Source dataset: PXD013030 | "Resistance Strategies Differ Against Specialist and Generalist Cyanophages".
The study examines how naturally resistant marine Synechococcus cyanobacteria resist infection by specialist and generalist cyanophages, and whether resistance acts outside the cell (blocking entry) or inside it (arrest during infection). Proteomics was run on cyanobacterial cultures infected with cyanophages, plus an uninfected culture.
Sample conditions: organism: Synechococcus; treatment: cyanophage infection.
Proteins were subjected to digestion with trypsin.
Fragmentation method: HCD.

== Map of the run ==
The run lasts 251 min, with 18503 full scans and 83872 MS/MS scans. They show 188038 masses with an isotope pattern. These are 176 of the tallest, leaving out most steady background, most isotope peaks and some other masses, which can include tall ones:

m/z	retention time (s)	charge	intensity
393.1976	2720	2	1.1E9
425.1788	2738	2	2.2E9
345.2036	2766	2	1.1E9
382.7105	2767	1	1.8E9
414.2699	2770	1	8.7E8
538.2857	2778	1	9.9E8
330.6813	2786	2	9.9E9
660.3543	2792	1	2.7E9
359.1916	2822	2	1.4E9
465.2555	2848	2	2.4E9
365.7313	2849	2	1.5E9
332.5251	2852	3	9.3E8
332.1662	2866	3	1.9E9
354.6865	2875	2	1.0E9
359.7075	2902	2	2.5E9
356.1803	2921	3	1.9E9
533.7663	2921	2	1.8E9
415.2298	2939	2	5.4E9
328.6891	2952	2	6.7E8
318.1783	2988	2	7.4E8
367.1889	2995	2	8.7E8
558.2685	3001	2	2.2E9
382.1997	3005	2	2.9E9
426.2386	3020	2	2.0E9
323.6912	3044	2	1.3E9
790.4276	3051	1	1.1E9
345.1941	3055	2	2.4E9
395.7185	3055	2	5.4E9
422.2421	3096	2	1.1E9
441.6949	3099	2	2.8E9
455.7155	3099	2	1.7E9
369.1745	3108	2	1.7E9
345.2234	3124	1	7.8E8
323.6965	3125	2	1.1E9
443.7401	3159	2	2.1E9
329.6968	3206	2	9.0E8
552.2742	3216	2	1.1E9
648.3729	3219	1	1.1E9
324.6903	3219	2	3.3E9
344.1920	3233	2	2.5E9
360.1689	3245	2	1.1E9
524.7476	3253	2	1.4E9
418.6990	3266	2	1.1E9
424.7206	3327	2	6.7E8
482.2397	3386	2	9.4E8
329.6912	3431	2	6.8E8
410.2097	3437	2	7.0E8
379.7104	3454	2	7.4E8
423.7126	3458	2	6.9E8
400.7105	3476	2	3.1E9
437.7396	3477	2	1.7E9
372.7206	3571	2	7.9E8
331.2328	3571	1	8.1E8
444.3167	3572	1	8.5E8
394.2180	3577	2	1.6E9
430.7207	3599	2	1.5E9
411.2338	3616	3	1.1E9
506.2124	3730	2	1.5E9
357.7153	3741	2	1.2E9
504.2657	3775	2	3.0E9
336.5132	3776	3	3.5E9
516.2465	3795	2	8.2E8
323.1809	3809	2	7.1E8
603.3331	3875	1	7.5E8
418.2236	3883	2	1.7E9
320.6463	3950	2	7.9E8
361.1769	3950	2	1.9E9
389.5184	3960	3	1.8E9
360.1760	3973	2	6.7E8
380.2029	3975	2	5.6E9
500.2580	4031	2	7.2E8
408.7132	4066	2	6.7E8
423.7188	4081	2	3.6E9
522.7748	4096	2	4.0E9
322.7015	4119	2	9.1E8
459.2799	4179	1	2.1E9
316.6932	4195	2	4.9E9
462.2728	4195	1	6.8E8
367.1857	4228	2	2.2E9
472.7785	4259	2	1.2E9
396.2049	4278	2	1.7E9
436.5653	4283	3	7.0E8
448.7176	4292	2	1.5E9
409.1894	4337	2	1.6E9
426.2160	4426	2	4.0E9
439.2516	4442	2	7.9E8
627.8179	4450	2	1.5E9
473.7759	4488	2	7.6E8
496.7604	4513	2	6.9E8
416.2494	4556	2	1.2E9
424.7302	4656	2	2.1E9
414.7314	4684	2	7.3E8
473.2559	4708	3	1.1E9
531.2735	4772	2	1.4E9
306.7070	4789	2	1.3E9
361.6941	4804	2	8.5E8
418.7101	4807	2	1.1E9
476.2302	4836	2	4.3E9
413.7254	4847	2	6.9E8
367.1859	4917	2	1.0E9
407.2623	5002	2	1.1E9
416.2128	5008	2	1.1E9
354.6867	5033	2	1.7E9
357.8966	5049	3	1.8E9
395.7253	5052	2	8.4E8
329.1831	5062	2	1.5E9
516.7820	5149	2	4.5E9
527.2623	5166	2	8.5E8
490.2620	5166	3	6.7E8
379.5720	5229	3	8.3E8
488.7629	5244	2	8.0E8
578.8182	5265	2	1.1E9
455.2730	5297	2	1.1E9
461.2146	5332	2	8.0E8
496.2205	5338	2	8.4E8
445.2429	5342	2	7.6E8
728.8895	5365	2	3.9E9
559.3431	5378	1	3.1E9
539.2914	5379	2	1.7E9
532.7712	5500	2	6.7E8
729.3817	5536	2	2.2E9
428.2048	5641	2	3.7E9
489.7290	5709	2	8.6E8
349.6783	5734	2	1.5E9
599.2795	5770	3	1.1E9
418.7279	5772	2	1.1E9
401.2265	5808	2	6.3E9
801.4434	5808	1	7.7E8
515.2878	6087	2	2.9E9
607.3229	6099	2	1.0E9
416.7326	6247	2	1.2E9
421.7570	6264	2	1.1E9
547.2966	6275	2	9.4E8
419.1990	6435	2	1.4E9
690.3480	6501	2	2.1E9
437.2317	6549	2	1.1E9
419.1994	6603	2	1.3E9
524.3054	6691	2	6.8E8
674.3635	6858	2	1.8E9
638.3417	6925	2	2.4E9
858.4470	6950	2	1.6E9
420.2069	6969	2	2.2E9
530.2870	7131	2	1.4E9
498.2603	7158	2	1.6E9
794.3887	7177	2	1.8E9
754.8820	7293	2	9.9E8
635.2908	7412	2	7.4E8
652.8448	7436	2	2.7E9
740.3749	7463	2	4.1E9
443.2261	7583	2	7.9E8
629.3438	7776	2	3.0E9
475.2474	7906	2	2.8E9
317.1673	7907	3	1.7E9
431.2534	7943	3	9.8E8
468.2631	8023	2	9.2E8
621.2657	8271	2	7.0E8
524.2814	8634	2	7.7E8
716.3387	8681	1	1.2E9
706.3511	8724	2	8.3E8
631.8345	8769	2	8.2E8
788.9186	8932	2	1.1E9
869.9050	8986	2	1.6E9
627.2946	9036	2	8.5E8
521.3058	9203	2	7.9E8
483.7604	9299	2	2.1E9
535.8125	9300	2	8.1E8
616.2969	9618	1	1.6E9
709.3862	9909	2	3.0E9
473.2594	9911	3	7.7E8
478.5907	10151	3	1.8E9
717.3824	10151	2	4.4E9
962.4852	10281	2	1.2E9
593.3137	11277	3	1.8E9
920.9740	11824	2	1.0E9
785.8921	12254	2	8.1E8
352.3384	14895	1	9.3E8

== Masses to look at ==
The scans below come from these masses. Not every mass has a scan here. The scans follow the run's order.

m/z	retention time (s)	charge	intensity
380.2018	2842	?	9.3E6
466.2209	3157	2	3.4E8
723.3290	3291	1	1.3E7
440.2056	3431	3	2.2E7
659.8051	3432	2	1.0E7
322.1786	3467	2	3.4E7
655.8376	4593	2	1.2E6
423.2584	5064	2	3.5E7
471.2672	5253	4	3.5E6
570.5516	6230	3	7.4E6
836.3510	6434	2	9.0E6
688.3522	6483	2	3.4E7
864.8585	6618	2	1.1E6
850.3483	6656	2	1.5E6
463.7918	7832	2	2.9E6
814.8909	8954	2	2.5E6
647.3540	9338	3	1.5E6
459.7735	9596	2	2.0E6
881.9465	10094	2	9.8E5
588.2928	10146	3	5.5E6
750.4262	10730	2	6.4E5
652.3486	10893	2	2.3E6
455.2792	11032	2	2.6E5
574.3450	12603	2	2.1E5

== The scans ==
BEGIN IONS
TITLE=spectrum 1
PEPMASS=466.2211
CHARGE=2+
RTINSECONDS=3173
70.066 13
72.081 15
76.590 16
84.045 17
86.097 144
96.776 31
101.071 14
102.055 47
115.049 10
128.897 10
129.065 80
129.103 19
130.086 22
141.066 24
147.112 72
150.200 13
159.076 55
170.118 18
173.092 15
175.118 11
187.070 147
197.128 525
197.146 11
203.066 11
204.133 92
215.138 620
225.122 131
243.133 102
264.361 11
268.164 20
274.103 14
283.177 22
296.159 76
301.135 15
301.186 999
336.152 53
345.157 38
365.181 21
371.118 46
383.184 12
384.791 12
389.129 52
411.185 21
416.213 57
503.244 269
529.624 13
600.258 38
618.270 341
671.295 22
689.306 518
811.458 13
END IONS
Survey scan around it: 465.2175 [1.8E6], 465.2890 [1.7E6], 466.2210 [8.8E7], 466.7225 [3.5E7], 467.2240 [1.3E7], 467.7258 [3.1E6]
Proposed peptides: {"EIADSDPGK": 0.99}
Matched peaks: y(1) (147.112); y(2) (204.133); y(3) (301.186); y(4) (416.213); y(5) (503.244); y(6) (618.270); y(7) (689.306); y(7)(2+) (345.157); b(2) (243.133); y(1)-H2O (129.103); y(1)-NH3 (130.086); y(3)-H2O (283.177); y(6)-H2O (600.258); y(7)-H2O (671.295); y(7)-H2O(2+) (336.152); b(2)-H2O (225.122); b(3)-H2O (296.159); b(4)-H2O (411.185); a(1) (102.055); a(2) (215.138); internal AD-CO (159.076); internal AD (187.070); internal DS (203.066); internal ADS (274.103); internal ADSD (389.129); immonium P (70.066); immonium E-H2O (84.045); immonium L/I (86.097)

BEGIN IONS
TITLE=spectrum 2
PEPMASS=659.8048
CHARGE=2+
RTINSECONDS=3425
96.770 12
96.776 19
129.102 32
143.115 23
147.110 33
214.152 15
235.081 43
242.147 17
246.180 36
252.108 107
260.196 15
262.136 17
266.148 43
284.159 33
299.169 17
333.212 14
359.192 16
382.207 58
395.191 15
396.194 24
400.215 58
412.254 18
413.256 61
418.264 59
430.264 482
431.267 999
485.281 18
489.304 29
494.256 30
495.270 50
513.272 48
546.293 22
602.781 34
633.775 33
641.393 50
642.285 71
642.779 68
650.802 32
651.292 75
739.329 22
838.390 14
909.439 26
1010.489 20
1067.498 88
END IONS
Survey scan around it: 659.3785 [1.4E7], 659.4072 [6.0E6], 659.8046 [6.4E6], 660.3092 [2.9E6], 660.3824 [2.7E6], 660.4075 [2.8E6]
Proposed peptides: {"NHGTAVTSSMADK": 0.99}
Matched peaks: y(1) (147.110); y(2) (262.136); y(7) (739.329); y(8) (838.390); y(9) (909.439); y(10) (1010.489); y(11) (1067.498); y(12)(2+) (602.781); b(2) (252.108); y(1)-H2O (129.102); b(2)-NH3 (235.081); p-H2O(2+) (650.802); p-NH3(2+) (651.292)

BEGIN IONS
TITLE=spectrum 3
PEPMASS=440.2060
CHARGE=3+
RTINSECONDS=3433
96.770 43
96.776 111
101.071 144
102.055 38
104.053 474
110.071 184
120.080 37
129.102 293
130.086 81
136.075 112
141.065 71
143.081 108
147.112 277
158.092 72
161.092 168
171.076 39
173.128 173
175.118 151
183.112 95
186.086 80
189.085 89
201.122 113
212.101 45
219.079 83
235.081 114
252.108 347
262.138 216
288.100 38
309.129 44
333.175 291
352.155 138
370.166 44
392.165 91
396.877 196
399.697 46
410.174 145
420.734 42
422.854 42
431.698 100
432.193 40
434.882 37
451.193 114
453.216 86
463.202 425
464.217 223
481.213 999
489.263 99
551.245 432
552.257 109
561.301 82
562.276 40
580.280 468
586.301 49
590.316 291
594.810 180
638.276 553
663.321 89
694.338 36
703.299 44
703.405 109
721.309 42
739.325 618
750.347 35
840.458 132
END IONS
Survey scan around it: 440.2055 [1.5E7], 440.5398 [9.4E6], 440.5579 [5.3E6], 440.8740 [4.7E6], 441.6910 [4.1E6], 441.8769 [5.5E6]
The same neutral mass as scan 2, in a different charge state and at about the same time. The peaks in common include scan 2's b(2), y(1), y(2) and y(7).
Proposed peptides: {"NHGTAVTSSMADK": 0.99}
Matched peaks: y(1) (147.112); y(2) (262.138); y(3) (333.175); y(4) (464.217); y(5) (551.245); y(6) (638.276); y(7) (739.325); y(7)(2+) (370.166); b(2) (252.108); b(3) (309.129); b(4) (410.174); b(5) (481.213); b(6) (580.280); y(1)-H2O (129.102); y(1)-NH3 (130.086); y(7)-H2O (721.309); b(2)-NH3 (235.081); b(4)-H2O (392.165); b(5)-H2O (463.202); b(6)-H2O (562.276); b(7)-H2O (663.321); b(8)-H2O (750.347); a(5) (453.216); internal TS-CO (161.092); internal TS-H2O (171.076); internal VT-CO (173.128); internal VT-H2O (183.112); internal TS (189.085); internal VT (201.122); internal SM (219.079); immonium M (104.053); immonium H (110.071)

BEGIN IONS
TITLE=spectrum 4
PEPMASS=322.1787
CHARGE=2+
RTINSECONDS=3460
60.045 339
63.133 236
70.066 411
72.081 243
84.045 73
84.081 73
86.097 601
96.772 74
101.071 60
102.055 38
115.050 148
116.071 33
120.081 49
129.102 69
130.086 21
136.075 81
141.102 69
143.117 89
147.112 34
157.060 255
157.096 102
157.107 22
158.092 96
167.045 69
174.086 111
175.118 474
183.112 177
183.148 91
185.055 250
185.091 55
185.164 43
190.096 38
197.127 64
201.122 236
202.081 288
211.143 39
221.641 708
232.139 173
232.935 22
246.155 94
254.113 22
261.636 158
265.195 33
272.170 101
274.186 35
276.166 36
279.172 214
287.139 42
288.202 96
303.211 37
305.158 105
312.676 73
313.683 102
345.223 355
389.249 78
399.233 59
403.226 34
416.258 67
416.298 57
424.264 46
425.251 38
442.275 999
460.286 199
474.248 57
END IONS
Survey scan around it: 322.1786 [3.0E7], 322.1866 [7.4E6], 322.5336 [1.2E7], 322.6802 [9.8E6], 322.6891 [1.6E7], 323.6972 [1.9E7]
Proposed peptides: unassigned

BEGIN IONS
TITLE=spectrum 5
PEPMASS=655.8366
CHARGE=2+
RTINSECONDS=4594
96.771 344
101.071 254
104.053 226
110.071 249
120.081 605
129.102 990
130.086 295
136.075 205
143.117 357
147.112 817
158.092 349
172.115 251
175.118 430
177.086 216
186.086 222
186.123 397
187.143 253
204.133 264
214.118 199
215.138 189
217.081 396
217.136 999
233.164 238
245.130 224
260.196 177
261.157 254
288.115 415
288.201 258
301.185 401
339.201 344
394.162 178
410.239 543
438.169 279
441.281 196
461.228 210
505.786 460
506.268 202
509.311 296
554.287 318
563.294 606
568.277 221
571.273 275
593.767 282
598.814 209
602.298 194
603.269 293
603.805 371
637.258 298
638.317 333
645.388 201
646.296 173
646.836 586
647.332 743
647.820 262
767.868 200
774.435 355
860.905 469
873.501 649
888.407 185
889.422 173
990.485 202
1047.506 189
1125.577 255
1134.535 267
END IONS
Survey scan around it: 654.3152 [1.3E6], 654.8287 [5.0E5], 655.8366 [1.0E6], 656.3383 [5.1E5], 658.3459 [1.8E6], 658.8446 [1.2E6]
Proposed peptides: {"NAN[+0.9840]HVEVGQTLK": 0.98}
Matched peaks: y(1) (147.112); y(2) (260.196); y(6) (645.388); y(7) (774.435); y(8) (873.501); y(9)(2+) (505.786); y(10) (1125.577); y(10)(2+) (563.294); y(11)(2+) (598.814); b(2) (186.086); b(4) (438.169); y(1)-H2O (129.102); y(1)-NH3 (130.086); y(10)-H2O(2+) (554.287); a(2) (158.092); p-H2O(2+) (646.836); p-NH3(2+) (647.332); immonium Q (101.071); immonium H (110.071)

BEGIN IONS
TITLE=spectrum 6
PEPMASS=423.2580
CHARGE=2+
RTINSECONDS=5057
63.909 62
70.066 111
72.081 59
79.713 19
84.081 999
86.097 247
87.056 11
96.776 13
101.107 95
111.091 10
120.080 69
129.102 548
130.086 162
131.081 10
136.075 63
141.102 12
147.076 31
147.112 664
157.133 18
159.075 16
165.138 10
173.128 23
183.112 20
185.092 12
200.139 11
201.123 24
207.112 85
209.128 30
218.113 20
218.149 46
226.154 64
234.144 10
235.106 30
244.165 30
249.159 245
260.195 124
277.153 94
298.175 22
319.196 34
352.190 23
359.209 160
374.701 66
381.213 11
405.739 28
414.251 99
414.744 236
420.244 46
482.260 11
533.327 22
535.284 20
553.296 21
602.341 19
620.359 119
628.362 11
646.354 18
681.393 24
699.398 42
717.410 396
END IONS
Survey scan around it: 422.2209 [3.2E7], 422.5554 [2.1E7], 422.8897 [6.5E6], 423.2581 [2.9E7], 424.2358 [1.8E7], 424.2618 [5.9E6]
Proposed peptides: {"KPSITTAK": 0.99}
Matched peaks: y(1) (147.112); y(2) (218.149); y(3) (319.196); y(4) (420.244); y(5) (533.327); y(6) (620.359); y(7) (717.410); y(7)(2+) (359.209); b(2) (226.154); b(6) (628.362); b(7) (699.398); y(1)-H2O (129.102); y(1)-NH3 (130.086); y(2)-H2O (200.139); y(2)-NH3 (201.123); b(2)-NH3 (209.128); b(7)-H2O (681.393); a(1) (101.107); p-H2O(2+) (414.251); p-NH3(2+) (414.744); internal PS (185.092); internal PSI (298.175); immonium P (70.066); immonium K-NH3 (84.081); immonium L/I (86.097)

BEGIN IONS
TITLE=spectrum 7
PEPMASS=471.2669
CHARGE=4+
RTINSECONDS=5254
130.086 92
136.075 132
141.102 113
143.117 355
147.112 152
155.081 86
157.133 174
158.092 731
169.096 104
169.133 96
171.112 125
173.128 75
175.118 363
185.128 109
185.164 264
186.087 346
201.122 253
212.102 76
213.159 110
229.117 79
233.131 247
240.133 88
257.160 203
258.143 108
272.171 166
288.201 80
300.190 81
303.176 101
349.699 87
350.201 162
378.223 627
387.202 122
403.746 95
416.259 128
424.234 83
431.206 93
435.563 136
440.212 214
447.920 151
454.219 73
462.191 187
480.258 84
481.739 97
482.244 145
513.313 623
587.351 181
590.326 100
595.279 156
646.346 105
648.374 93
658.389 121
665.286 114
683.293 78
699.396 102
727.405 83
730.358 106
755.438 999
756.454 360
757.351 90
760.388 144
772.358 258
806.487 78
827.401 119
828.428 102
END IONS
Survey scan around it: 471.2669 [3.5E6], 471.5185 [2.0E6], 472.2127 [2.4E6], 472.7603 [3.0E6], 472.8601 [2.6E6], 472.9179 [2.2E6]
Proposed peptides: {"LVKPEEN[+0.9840]HKPPVPLQR": 0.85}
Matched peaks: y(1) (175.118); y(2) (303.176); y(3) (416.259); y(4) (513.313); y(4)(2+) (257.160); y(7) (806.487); y(7)(2+) (403.746); y(15)(3+) (590.326); b(2) (213.159); y(1)-NH3 (158.092); a(2) (185.164)

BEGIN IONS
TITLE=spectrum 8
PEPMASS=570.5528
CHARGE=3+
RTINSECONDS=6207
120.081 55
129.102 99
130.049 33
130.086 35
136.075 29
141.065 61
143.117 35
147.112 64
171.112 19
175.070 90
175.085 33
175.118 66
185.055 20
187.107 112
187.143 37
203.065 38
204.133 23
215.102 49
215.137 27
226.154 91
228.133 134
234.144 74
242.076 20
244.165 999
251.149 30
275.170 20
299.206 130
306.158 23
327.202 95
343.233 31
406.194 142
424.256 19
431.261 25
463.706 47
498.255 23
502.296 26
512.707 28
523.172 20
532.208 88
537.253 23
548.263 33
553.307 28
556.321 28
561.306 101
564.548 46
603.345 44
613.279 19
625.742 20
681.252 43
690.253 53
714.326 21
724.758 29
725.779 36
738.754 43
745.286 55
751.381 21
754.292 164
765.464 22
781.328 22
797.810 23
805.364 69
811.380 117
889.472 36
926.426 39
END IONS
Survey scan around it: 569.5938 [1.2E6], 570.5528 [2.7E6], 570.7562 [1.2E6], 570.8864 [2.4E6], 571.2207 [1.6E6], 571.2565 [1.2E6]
Proposed peptides: {"DSGAEAEFAEQSSESK + a calcium ion in place of two protons (+37.947 Da) (site open)": 0.40}
Matched peaks: y(1) (147.112); y(2) (234.144); y(5) (537.253); y(11)(2+) (625.742); y(13)(2+) (725.779); y(14)(2+) (754.292); y(15)(2+) (797.810); y(15)(3+) (532.208); b(2) (203.065); y(1)-H2O (129.102); y(1)-NH3 (130.086); y(12)-H2O(2+) (681.252); y(14)-H2O(2+) (745.286); b(2)-H2O (185.055); b(3)-H2O (242.076); a(2) (175.070); p-H2O(3+) (564.548); immonium F (120.081)

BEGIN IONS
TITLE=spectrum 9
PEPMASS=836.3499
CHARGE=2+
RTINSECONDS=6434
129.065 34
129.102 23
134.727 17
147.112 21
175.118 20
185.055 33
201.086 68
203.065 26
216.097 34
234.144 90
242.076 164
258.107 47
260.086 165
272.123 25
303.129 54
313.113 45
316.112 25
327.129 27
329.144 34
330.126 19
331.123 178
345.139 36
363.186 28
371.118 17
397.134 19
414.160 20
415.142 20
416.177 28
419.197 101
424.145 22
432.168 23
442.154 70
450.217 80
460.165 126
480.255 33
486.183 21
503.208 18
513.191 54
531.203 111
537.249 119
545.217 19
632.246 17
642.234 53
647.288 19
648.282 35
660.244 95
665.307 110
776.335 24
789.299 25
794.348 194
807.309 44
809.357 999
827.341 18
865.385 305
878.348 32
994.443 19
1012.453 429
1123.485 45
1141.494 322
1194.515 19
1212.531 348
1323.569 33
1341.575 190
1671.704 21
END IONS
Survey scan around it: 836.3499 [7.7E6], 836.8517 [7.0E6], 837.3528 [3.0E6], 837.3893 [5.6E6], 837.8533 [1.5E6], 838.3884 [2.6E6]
Proposed peptides: {"DSGAEAEFAEQSSESK": 0.99}
Matched peaks: y(1) (147.112); y(2) (234.144); y(3) (363.186); y(4) (450.217); y(5) (537.249); y(6) (665.307); y(7) (794.348); y(8) (865.385); y(9) (1012.453); y(10) (1141.494); y(11) (1212.531); y(12) (1341.575); b(2) (203.065); b(3) (260.086); b(4) (331.123); b(5) (460.165); b(6) (531.203); b(7) (660.244); b(8) (807.309); b(9) (878.348); y(1)-H2O (129.102); y(6)-NH3 (648.282); y(7)-H2O (776.335); y(9)-H2O (994.443); y(10)-H2O (1123.485); y(11)-H2O (1194.515); y(12)-H2O (1323.569); b(2)-H2O (185.055); b(3)-H2O (242.076); b(4)-H2O (313.113); b(5)-H2O (442.154); b(6)-H2O (513.191); b(7)-H2O (642.234); b(8)-H2O (789.299); a(4) (303.129); a(5) (432.168); a(6) (503.208); a(7) (632.246); p-H2O(2+) (827.341); internal GA (129.065); internal AE (201.086); internal QS (216.097); internal EQ (258.107); internal AEA (272.123); internal EQS-H2O (327.129); internal AEQ (329.144); internal EAE (330.126); internal EQS (345.139); internal AEQS (416.177)

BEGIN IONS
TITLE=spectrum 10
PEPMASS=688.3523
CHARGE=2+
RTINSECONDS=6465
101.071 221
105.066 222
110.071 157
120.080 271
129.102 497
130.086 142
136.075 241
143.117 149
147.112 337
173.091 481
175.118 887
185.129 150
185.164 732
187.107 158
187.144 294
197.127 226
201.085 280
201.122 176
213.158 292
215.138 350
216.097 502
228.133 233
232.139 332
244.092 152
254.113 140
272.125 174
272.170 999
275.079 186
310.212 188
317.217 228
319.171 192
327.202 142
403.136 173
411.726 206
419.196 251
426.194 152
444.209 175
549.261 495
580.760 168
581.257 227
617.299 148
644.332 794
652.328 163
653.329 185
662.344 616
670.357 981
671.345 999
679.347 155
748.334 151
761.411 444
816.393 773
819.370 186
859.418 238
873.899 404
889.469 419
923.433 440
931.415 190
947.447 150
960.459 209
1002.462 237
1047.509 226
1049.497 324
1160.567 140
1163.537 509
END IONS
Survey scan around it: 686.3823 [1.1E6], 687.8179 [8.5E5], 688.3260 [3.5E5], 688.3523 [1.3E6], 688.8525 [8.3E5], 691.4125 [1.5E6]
Proposed peptides: {"VINC[+57.0215]QVITESGR": 0.99}
Matched peaks: y(1) (175.118); y(2) (232.139); y(3) (319.171); y(5) (549.261); y(6) (662.344); y(7) (761.411); y(8) (889.469); y(9) (1049.497); y(10) (1163.537); b(2) (213.158); b(3) (327.202); y(6)-H2O (644.332); a(2) (185.164); p-H2O(2+) (679.347); internal NC[+57.0215]Q (403.136); immonium Q (101.071)

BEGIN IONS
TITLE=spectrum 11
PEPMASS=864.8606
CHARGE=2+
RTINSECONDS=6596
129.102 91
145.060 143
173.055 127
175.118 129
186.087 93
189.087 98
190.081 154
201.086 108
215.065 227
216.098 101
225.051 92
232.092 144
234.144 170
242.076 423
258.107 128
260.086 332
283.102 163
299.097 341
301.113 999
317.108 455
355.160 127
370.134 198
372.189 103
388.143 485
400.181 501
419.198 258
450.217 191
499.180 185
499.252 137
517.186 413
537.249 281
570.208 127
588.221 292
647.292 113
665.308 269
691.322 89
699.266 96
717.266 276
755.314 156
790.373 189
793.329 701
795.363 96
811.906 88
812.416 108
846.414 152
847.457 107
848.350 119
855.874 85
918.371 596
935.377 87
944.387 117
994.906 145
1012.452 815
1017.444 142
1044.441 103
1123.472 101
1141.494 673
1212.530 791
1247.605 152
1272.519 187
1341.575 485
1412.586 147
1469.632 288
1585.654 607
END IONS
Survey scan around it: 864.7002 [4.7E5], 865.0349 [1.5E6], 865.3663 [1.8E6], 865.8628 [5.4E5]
Against scan 9, the neutral mass is about 57.02 Da heavier. Shared peaks include that scan's y(2), y(4), y(5), y(6), y(9), y(10), y(11) and y(12). Moved by the same mass: that scan's b(2) to 260.086, b(3) to 317.108, b(4) to 388.143, b(5) to 517.186, b(6) to 588.221.
Proposed peptides: {"[+57.0215]-DSGAEAEFAEQSSESK": 0.70, "D[+57.0215]SGAEAEFAEQSSESK": 0.15}
The fragments leave the site open.
Matched peaks (first sequence): y(2) (234.144); y(4) (450.217); y(5) (537.249); y(6) (665.308); y(9) (1012.452); y(10) (1141.494); y(11) (1212.530); y(12) (1341.575); y(14) (1469.632); b(1) (173.055); b(2) (260.086); b(3) (317.108); b(4) (388.143); b(5) (517.186); b(6) (588.221); b(7) (717.266); b(9) (935.377); y(1)-H2O (129.102); y(6)-H2O (647.292); b(2)-H2O (242.076); b(3)-H2O (299.097); b(4)-H2O (370.134); b(5)-H2O (499.180); b(6)-H2O (570.208); a(1) (145.060); a(2) (232.092); internal AE (201.086); internal QS (216.098); internal EQ (258.107)

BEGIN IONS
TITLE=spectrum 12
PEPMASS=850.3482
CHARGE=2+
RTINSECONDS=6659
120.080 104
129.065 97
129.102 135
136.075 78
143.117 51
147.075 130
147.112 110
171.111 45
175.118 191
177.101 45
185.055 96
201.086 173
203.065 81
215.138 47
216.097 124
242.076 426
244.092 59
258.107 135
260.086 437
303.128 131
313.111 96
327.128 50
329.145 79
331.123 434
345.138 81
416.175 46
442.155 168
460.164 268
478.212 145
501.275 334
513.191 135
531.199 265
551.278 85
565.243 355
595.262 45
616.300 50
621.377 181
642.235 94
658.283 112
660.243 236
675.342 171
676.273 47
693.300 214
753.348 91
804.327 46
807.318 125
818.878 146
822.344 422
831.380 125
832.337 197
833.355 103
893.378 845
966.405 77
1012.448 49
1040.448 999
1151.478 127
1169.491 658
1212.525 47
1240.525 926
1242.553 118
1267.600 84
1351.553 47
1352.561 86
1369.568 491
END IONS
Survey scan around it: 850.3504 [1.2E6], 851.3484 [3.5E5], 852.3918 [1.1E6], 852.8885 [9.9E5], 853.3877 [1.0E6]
Proposed peptides: {"DSGAEAEFAEQSSES[+27.9949]K": 0.45, "DSGAEAEFAEQSS[+27.9949]ESK": 0.45}
The fragments leave the site open.
Matched peaks (first sequence): y(1) (147.112); y(4) (478.212); y(5) (565.243); y(6) (693.300); y(7) (822.344); y(8) (893.378); y(9) (1040.448); y(10) (1169.491); y(11) (1240.525); y(12) (1369.568); b(2) (203.065); b(3) (260.086); b(4) (331.123); b(5) (460.164); b(6) (531.199); b(7) (660.243); b(8) (807.318); y(1)-H2O (129.102); y(6)-NH3 (676.273); y(7)-H2O (804.327); y(10)-H2O (1151.478); y(12)-H2O (1351.553); b(2)-H2O (185.055); b(3)-H2O (242.076); b(4)-H2O (313.111); b(5)-H2O (442.155); b(6)-H2O (513.191); b(7)-H2O (642.235); a(4) (303.128); internal GA (129.065); internal AE (201.086); internal QS (216.097); internal EQ (258.107); internal EQS-H2O (327.128); internal AEQ (329.145); internal EQS (345.138); internal AEQS (416.175); immonium F (120.080)

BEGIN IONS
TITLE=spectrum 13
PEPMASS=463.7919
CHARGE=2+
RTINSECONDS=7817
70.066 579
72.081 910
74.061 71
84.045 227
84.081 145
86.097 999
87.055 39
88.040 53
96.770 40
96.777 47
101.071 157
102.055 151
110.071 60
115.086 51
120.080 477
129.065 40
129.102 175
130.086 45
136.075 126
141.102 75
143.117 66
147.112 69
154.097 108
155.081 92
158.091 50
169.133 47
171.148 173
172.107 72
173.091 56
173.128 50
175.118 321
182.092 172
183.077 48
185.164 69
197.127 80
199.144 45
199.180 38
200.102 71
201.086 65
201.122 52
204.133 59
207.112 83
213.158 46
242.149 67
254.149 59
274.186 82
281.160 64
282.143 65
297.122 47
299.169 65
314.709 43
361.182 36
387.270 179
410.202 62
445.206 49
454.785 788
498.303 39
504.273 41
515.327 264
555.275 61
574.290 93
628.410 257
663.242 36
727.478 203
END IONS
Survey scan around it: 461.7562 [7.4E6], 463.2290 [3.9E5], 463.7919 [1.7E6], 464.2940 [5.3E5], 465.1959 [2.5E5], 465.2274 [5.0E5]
Proposed peptides: {"QAVLQLVR": 0.99}
Matched peaks: y(1) (175.118); y(2) (274.186); y(3) (387.270); y(4) (515.327); y(5) (628.410); y(5)(2+) (314.709); y(6) (727.478); b(2) (200.102); b(3) (299.169); y(1)-NH3 (158.091); y(4)-NH3 (498.303); b(2)-H2O (182.092); b(2)-NH3 (183.077); b(3)-H2O (281.160); b(3)-NH3 (282.143); a(1) (101.071); a(2) (172.107); p-H2O(2+) (454.785); internal VL-CO (185.164); internal VL (213.158); internal LQ (242.149); immonium V (72.081); immonium Q-NH3 (84.045); immonium L/I (86.097)

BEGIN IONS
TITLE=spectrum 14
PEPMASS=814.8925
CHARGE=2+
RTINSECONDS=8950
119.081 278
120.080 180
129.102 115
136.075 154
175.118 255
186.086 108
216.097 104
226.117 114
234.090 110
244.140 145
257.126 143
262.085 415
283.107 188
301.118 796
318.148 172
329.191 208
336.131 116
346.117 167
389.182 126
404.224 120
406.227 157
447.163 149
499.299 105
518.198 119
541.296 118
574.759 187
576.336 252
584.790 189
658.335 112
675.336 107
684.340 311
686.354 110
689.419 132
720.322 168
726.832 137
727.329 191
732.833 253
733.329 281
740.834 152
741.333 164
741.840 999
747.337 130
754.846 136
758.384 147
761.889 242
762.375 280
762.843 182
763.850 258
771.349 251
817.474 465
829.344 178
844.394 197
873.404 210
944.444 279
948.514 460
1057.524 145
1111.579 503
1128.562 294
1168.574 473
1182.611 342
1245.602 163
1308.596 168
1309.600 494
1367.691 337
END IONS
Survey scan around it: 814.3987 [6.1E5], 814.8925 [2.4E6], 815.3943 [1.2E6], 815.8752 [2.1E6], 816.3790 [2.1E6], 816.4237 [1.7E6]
Proposed peptides: {"TC[+57.0215]GQAYMGAIGLTGTK": 0.99}
Matched peaks: y(4) (406.227); y(6) (576.336); y(7) (689.419); y(9) (817.474); y(10) (948.514); y(11) (1111.579); y(12) (1182.611); y(14) (1367.691); b(2) (262.085); b(4) (447.163); b(5) (518.198); y(1)-H2O (129.102); a(2) (234.090); internal C[+57.0215]GQ (346.117); immonium Y (136.075)

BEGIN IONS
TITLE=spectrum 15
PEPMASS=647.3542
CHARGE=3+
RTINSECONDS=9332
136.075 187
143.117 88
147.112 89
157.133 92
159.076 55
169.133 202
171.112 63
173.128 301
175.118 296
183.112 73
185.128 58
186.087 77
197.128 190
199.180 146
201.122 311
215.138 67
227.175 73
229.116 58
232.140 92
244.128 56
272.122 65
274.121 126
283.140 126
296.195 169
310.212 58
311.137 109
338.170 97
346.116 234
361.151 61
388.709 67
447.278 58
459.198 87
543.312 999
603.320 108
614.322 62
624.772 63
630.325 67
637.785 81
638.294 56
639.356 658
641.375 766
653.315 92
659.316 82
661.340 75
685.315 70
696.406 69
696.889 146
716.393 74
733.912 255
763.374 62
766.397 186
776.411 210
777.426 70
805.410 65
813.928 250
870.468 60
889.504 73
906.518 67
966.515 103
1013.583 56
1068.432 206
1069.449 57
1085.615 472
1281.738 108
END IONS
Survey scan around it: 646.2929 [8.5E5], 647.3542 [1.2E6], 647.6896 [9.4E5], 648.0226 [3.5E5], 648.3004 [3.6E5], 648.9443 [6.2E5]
Proposed peptides: {"LSLC[+57.0215]GQPVPVLHPGPVNR": 0.99}
Matched peaks: y(1) (175.118); y(6) (639.356); y(7) (776.411); y(7)(2+) (388.709); y(8) (889.504); y(10) (1085.615); y(10)(2+) (543.312); y(12) (1281.738); y(12)(2+) (641.375); y(14)(2+) (733.912); y(15)(2+) (813.928); y(16)(2+) (870.468); b(2) (201.122); b(6) (659.316); y(13)-NH3(2+) (696.889); y(15)-NH3(2+) (805.410); b(2)-H2O (183.112); b(3)-H2O (296.195); a(2) (173.128); internal PV-CO (169.133); internal GQ (186.087); internal PV (197.128); internal LC[+57.0215] (274.121); internal GQP (283.140); internal PVL (310.212); internal C[+57.0215]GQ (346.116); internal SLC[+57.0215] (361.151); internal LC[+57.0215]GQ (459.198)

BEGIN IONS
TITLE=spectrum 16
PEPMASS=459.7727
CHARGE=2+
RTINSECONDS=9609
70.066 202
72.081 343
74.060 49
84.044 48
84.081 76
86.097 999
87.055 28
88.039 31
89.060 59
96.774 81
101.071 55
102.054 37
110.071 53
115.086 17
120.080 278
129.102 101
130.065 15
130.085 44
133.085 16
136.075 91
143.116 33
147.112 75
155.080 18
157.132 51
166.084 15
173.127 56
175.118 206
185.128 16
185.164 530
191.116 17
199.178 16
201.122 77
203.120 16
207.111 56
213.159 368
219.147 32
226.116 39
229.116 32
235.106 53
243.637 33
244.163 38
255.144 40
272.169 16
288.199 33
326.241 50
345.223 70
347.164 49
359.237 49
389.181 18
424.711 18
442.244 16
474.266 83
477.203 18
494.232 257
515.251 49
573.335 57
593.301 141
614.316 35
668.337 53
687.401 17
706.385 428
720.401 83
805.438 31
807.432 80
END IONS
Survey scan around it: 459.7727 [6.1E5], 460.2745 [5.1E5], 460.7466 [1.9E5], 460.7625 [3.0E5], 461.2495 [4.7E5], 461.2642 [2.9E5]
Proposed peptides: {"LVLVFGDR": 0.95}
Matched peaks: y(1) (175.118); y(3) (347.164); y(4) (494.232); y(5) (593.301); y(6) (706.385); b(2) (213.159); b(3) (326.241); y(4)-NH3 (477.203); a(2) (185.164); immonium V (72.081); immonium L/I (86.097); immonium D (88.039); immonium F (120.080)

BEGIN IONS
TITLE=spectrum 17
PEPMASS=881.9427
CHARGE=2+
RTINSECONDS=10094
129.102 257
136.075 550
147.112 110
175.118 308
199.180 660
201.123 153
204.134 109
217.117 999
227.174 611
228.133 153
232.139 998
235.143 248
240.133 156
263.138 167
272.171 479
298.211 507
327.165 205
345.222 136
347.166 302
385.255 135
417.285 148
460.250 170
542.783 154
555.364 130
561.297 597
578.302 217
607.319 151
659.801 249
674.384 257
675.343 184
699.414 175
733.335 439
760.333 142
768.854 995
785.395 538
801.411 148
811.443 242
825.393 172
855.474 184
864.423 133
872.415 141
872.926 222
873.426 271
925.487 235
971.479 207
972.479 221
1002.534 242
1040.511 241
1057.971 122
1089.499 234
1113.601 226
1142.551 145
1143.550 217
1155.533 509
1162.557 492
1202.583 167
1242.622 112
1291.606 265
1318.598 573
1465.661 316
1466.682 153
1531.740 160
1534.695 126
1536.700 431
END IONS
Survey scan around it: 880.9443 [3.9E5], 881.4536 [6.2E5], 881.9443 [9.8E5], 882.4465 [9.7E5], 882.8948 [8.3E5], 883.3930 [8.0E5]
Proposed peptides: {"LIAFYDDNHITIDGR": 0.99}
Matched peaks: y(1) (175.118); y(2) (232.139); y(3) (347.166); y(4) (460.250); y(5) (561.297); y(6) (674.384); y(7) (811.443); y(8) (925.487); y(9) (1040.511); y(10) (1155.533); y(11) (1318.598); y(11)(2+) (659.801); y(12) (1465.661); y(12)(2+) (733.335); y(13) (1536.700); y(13)(2+) (768.854); y(14)(2+) (825.393); b(2) (227.174); b(3) (298.211); b(9) (1089.499); b(10) (1202.583); b(13) (1531.740); y(13)-NH3(2+) (760.333); a(2) (199.180); p-H2O(2+) (872.926); p-NH3(2+) (873.426); immonium Y (136.075)

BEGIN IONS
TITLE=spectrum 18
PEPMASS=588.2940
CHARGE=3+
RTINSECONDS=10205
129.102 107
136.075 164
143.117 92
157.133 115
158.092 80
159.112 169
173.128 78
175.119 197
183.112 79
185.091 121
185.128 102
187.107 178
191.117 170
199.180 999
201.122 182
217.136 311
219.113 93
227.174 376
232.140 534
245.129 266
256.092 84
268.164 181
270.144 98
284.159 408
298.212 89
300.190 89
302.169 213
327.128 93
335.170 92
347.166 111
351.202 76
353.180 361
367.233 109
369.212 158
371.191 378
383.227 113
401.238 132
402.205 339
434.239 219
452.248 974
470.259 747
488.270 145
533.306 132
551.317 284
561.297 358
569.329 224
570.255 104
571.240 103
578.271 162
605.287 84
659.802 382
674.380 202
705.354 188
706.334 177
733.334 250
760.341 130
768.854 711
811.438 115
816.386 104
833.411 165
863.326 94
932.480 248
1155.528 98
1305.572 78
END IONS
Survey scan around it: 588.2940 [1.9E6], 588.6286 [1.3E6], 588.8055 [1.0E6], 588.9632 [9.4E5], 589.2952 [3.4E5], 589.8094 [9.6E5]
The same neutral mass as scan 17, in a different charge state, but 2 min later. Recurring here: that scan's y(3), y(5), y(6), y(7), y(10), y(11)(2+), y(12)(2+) and y(13)(2+).
Proposed peptides: {"LIAFYDDNHITIDGR": 0.99}
Matched peaks: y(1) (175.119); y(2) (232.140); y(3) (347.166); y(5) (561.297); y(6) (674.380); y(7) (811.438); y(10) (1155.528); y(10)(2+) (578.271); y(11)(2+) (659.802); y(12)(2+) (733.334); y(13)(2+) (768.854); b(2) (227.174); b(3) (298.212); y(1)-NH3 (158.092); y(13)-NH3(2+) (760.341); y(14)-H2O(2+) (816.386); b(6)-H2O (705.354); a(2) (199.180); immonium Y (136.075)

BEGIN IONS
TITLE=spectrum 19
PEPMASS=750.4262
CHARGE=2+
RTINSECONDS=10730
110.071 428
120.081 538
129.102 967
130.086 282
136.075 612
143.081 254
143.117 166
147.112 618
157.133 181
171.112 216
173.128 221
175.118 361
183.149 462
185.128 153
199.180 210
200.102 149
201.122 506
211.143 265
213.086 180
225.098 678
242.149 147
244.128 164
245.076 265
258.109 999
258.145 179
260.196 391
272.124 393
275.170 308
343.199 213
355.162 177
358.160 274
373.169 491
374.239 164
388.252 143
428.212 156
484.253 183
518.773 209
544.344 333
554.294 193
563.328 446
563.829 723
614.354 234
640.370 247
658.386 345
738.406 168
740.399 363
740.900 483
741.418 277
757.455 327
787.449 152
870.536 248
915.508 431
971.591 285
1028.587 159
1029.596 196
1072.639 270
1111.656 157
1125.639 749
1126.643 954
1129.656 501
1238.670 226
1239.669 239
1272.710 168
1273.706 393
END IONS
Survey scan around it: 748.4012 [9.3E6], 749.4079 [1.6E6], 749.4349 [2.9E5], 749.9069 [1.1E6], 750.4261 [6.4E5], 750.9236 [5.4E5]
Proposed peptides: {"AADLGTTLVNGLVQK": 0.99}
Matched peaks: y(1) (147.112); y(2) (275.170); y(3) (374.239); y(5) (544.344); y(6) (658.386); y(7) (757.455); y(8) (870.536); y(9) (971.591); y(10) (1072.639); y(11) (1129.656); b(2) (143.081); b(3) (258.109); b(5) (428.212); y(1)-H2O (129.102); y(1)-NH3 (130.086); y(2)-NH3 (258.145); y(11)-H2O (1111.656); p-H2O(2+) (741.418)

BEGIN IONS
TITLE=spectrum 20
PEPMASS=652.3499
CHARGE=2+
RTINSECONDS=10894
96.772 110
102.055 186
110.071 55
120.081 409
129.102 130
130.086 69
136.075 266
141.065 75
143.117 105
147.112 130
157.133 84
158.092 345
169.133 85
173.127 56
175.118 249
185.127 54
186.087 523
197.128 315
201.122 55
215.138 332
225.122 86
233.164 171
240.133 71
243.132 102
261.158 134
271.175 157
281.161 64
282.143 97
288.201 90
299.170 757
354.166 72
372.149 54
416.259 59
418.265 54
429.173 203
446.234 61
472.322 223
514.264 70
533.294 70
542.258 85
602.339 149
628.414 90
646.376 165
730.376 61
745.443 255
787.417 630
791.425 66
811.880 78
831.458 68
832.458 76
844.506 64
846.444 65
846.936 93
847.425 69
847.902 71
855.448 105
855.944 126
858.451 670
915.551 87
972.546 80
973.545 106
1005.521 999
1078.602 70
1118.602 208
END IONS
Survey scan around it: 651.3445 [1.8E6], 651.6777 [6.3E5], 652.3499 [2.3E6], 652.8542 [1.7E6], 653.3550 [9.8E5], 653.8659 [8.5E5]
Proposed peptides: {"NALFAGQWQLR": 0.99}
Matched peaks: y(1) (175.118); y(2) (288.201); y(3) (416.259); y(4) (602.339); y(6) (787.417); y(7) (858.451); y(8) (1005.521); y(9) (1118.602); b(2) (186.087); b(3) (299.170); b(4) (446.234); b(3)-H2O (281.161); b(3)-NH3 (282.143); a(2) (158.092); a(3) (271.175); internal AL-CO (157.133); internal AL (185.127); internal LF-CO (233.164); internal LF (261.158); immonium F (120.081)

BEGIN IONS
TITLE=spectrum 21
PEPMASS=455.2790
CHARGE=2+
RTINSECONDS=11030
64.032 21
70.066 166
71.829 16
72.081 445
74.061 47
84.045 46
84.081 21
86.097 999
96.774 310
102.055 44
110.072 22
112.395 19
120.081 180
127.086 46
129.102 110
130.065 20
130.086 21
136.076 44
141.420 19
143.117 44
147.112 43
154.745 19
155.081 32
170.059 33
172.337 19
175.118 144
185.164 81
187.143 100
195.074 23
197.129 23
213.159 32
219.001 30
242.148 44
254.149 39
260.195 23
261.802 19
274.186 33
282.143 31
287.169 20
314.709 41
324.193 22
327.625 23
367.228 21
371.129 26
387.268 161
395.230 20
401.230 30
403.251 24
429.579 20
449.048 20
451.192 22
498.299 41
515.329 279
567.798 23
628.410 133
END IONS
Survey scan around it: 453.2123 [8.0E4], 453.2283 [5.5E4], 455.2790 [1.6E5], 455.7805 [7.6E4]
Against scan 13, the neutral mass is about 17.03 Da lighter. Shared peaks include scan 13's y(1), y(2), y(3), y(4), y(5) and y(5)(2+). Moved by the same mass: that scan's b(3) to 282.143.
Proposed peptides: {"[-17.0265]-QAVLQLVR": 0.98}
Matched peaks: y(1) (175.118); y(2) (274.186); y(3) (387.268); y(4) (515.329); y(5) (628.410); y(5)(2+) (314.709); b(3) (282.143); b(4) (395.230); y(4)-NH3 (498.299); a(1) (84.045); a(2) (155.081); a(3) (254.149); internal VL-CO (185.164); internal VL (213.159); internal LQ (242.148); immonium V (72.081); immonium L/I (86.097)

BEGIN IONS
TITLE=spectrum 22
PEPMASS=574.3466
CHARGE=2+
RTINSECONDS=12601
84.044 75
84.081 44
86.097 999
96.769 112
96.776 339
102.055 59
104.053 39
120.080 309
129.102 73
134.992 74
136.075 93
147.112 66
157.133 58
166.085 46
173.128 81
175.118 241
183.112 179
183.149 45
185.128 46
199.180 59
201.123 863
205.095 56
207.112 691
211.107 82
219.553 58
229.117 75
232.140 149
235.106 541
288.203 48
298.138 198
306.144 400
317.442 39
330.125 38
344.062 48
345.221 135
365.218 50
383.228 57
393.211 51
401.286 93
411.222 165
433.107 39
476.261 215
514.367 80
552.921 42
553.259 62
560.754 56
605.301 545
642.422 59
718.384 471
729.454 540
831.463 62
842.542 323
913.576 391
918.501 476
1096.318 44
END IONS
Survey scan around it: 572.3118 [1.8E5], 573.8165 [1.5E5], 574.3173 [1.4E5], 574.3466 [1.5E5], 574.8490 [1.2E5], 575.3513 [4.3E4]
Proposed peptides: {"SFALSQLILR": 0.99}
Matched peaks: y(1) (175.118); y(2) (288.203); y(3) (401.286); y(4) (514.367); y(5) (642.422); y(6) (729.454); y(7) (842.542); y(8) (913.576); b(2) (235.106); b(3) (306.144); a(2) (207.112); internal AL-CO (157.133); internal LS-CO (173.128); internal LS-H2O (183.112); internal AL (185.128); internal LS (201.123); immonium Q-NH3 (84.044); immonium L/I (86.097); immonium F (120.080)

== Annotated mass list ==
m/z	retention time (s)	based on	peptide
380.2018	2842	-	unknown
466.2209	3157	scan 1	EIADSDPGK
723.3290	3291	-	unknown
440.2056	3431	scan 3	NHGTAVTSSMADK
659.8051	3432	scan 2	NHGTAVTSSMADK
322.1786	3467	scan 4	unknown
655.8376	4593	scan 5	NAN[+0.9840]HVEVGQTLK
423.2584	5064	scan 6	KPSITTAK
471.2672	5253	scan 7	LVKPEEN[+0.9840]HKPPVPLQR
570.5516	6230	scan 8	DSGAEAEFAEQSSESK, carrying a calcium ion in place of two protons (+37.947 Da) at an undetermined site (only a guess)
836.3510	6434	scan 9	DSGAEAEFAEQSSESK
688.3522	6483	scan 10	VINC[+57.0215]QVITESGR
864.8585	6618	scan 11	[+57.0215]-DSGAEAEFAEQSSESK (site uncertain)
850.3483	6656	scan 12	DSGAEAEFAEQSSES[+27.9949]K (site uncertain)
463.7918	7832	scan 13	QAVLQLVR
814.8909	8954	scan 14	TC[+57.0215]GQAYMGAIGLTGTK
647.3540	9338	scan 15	LSLC[+57.0215]GQPVPVLHPGPVNR
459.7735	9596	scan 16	LVLVFGDR
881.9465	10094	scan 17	LIAFYDDNHITIDGR
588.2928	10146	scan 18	LIAFYDDNHITIDGR
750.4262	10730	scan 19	AADLGTTLVNGLVQK
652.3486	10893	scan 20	NALFAGQWQLR
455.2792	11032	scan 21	[-17.0265]-QAVLQLVR
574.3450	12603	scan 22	SFALSQLILR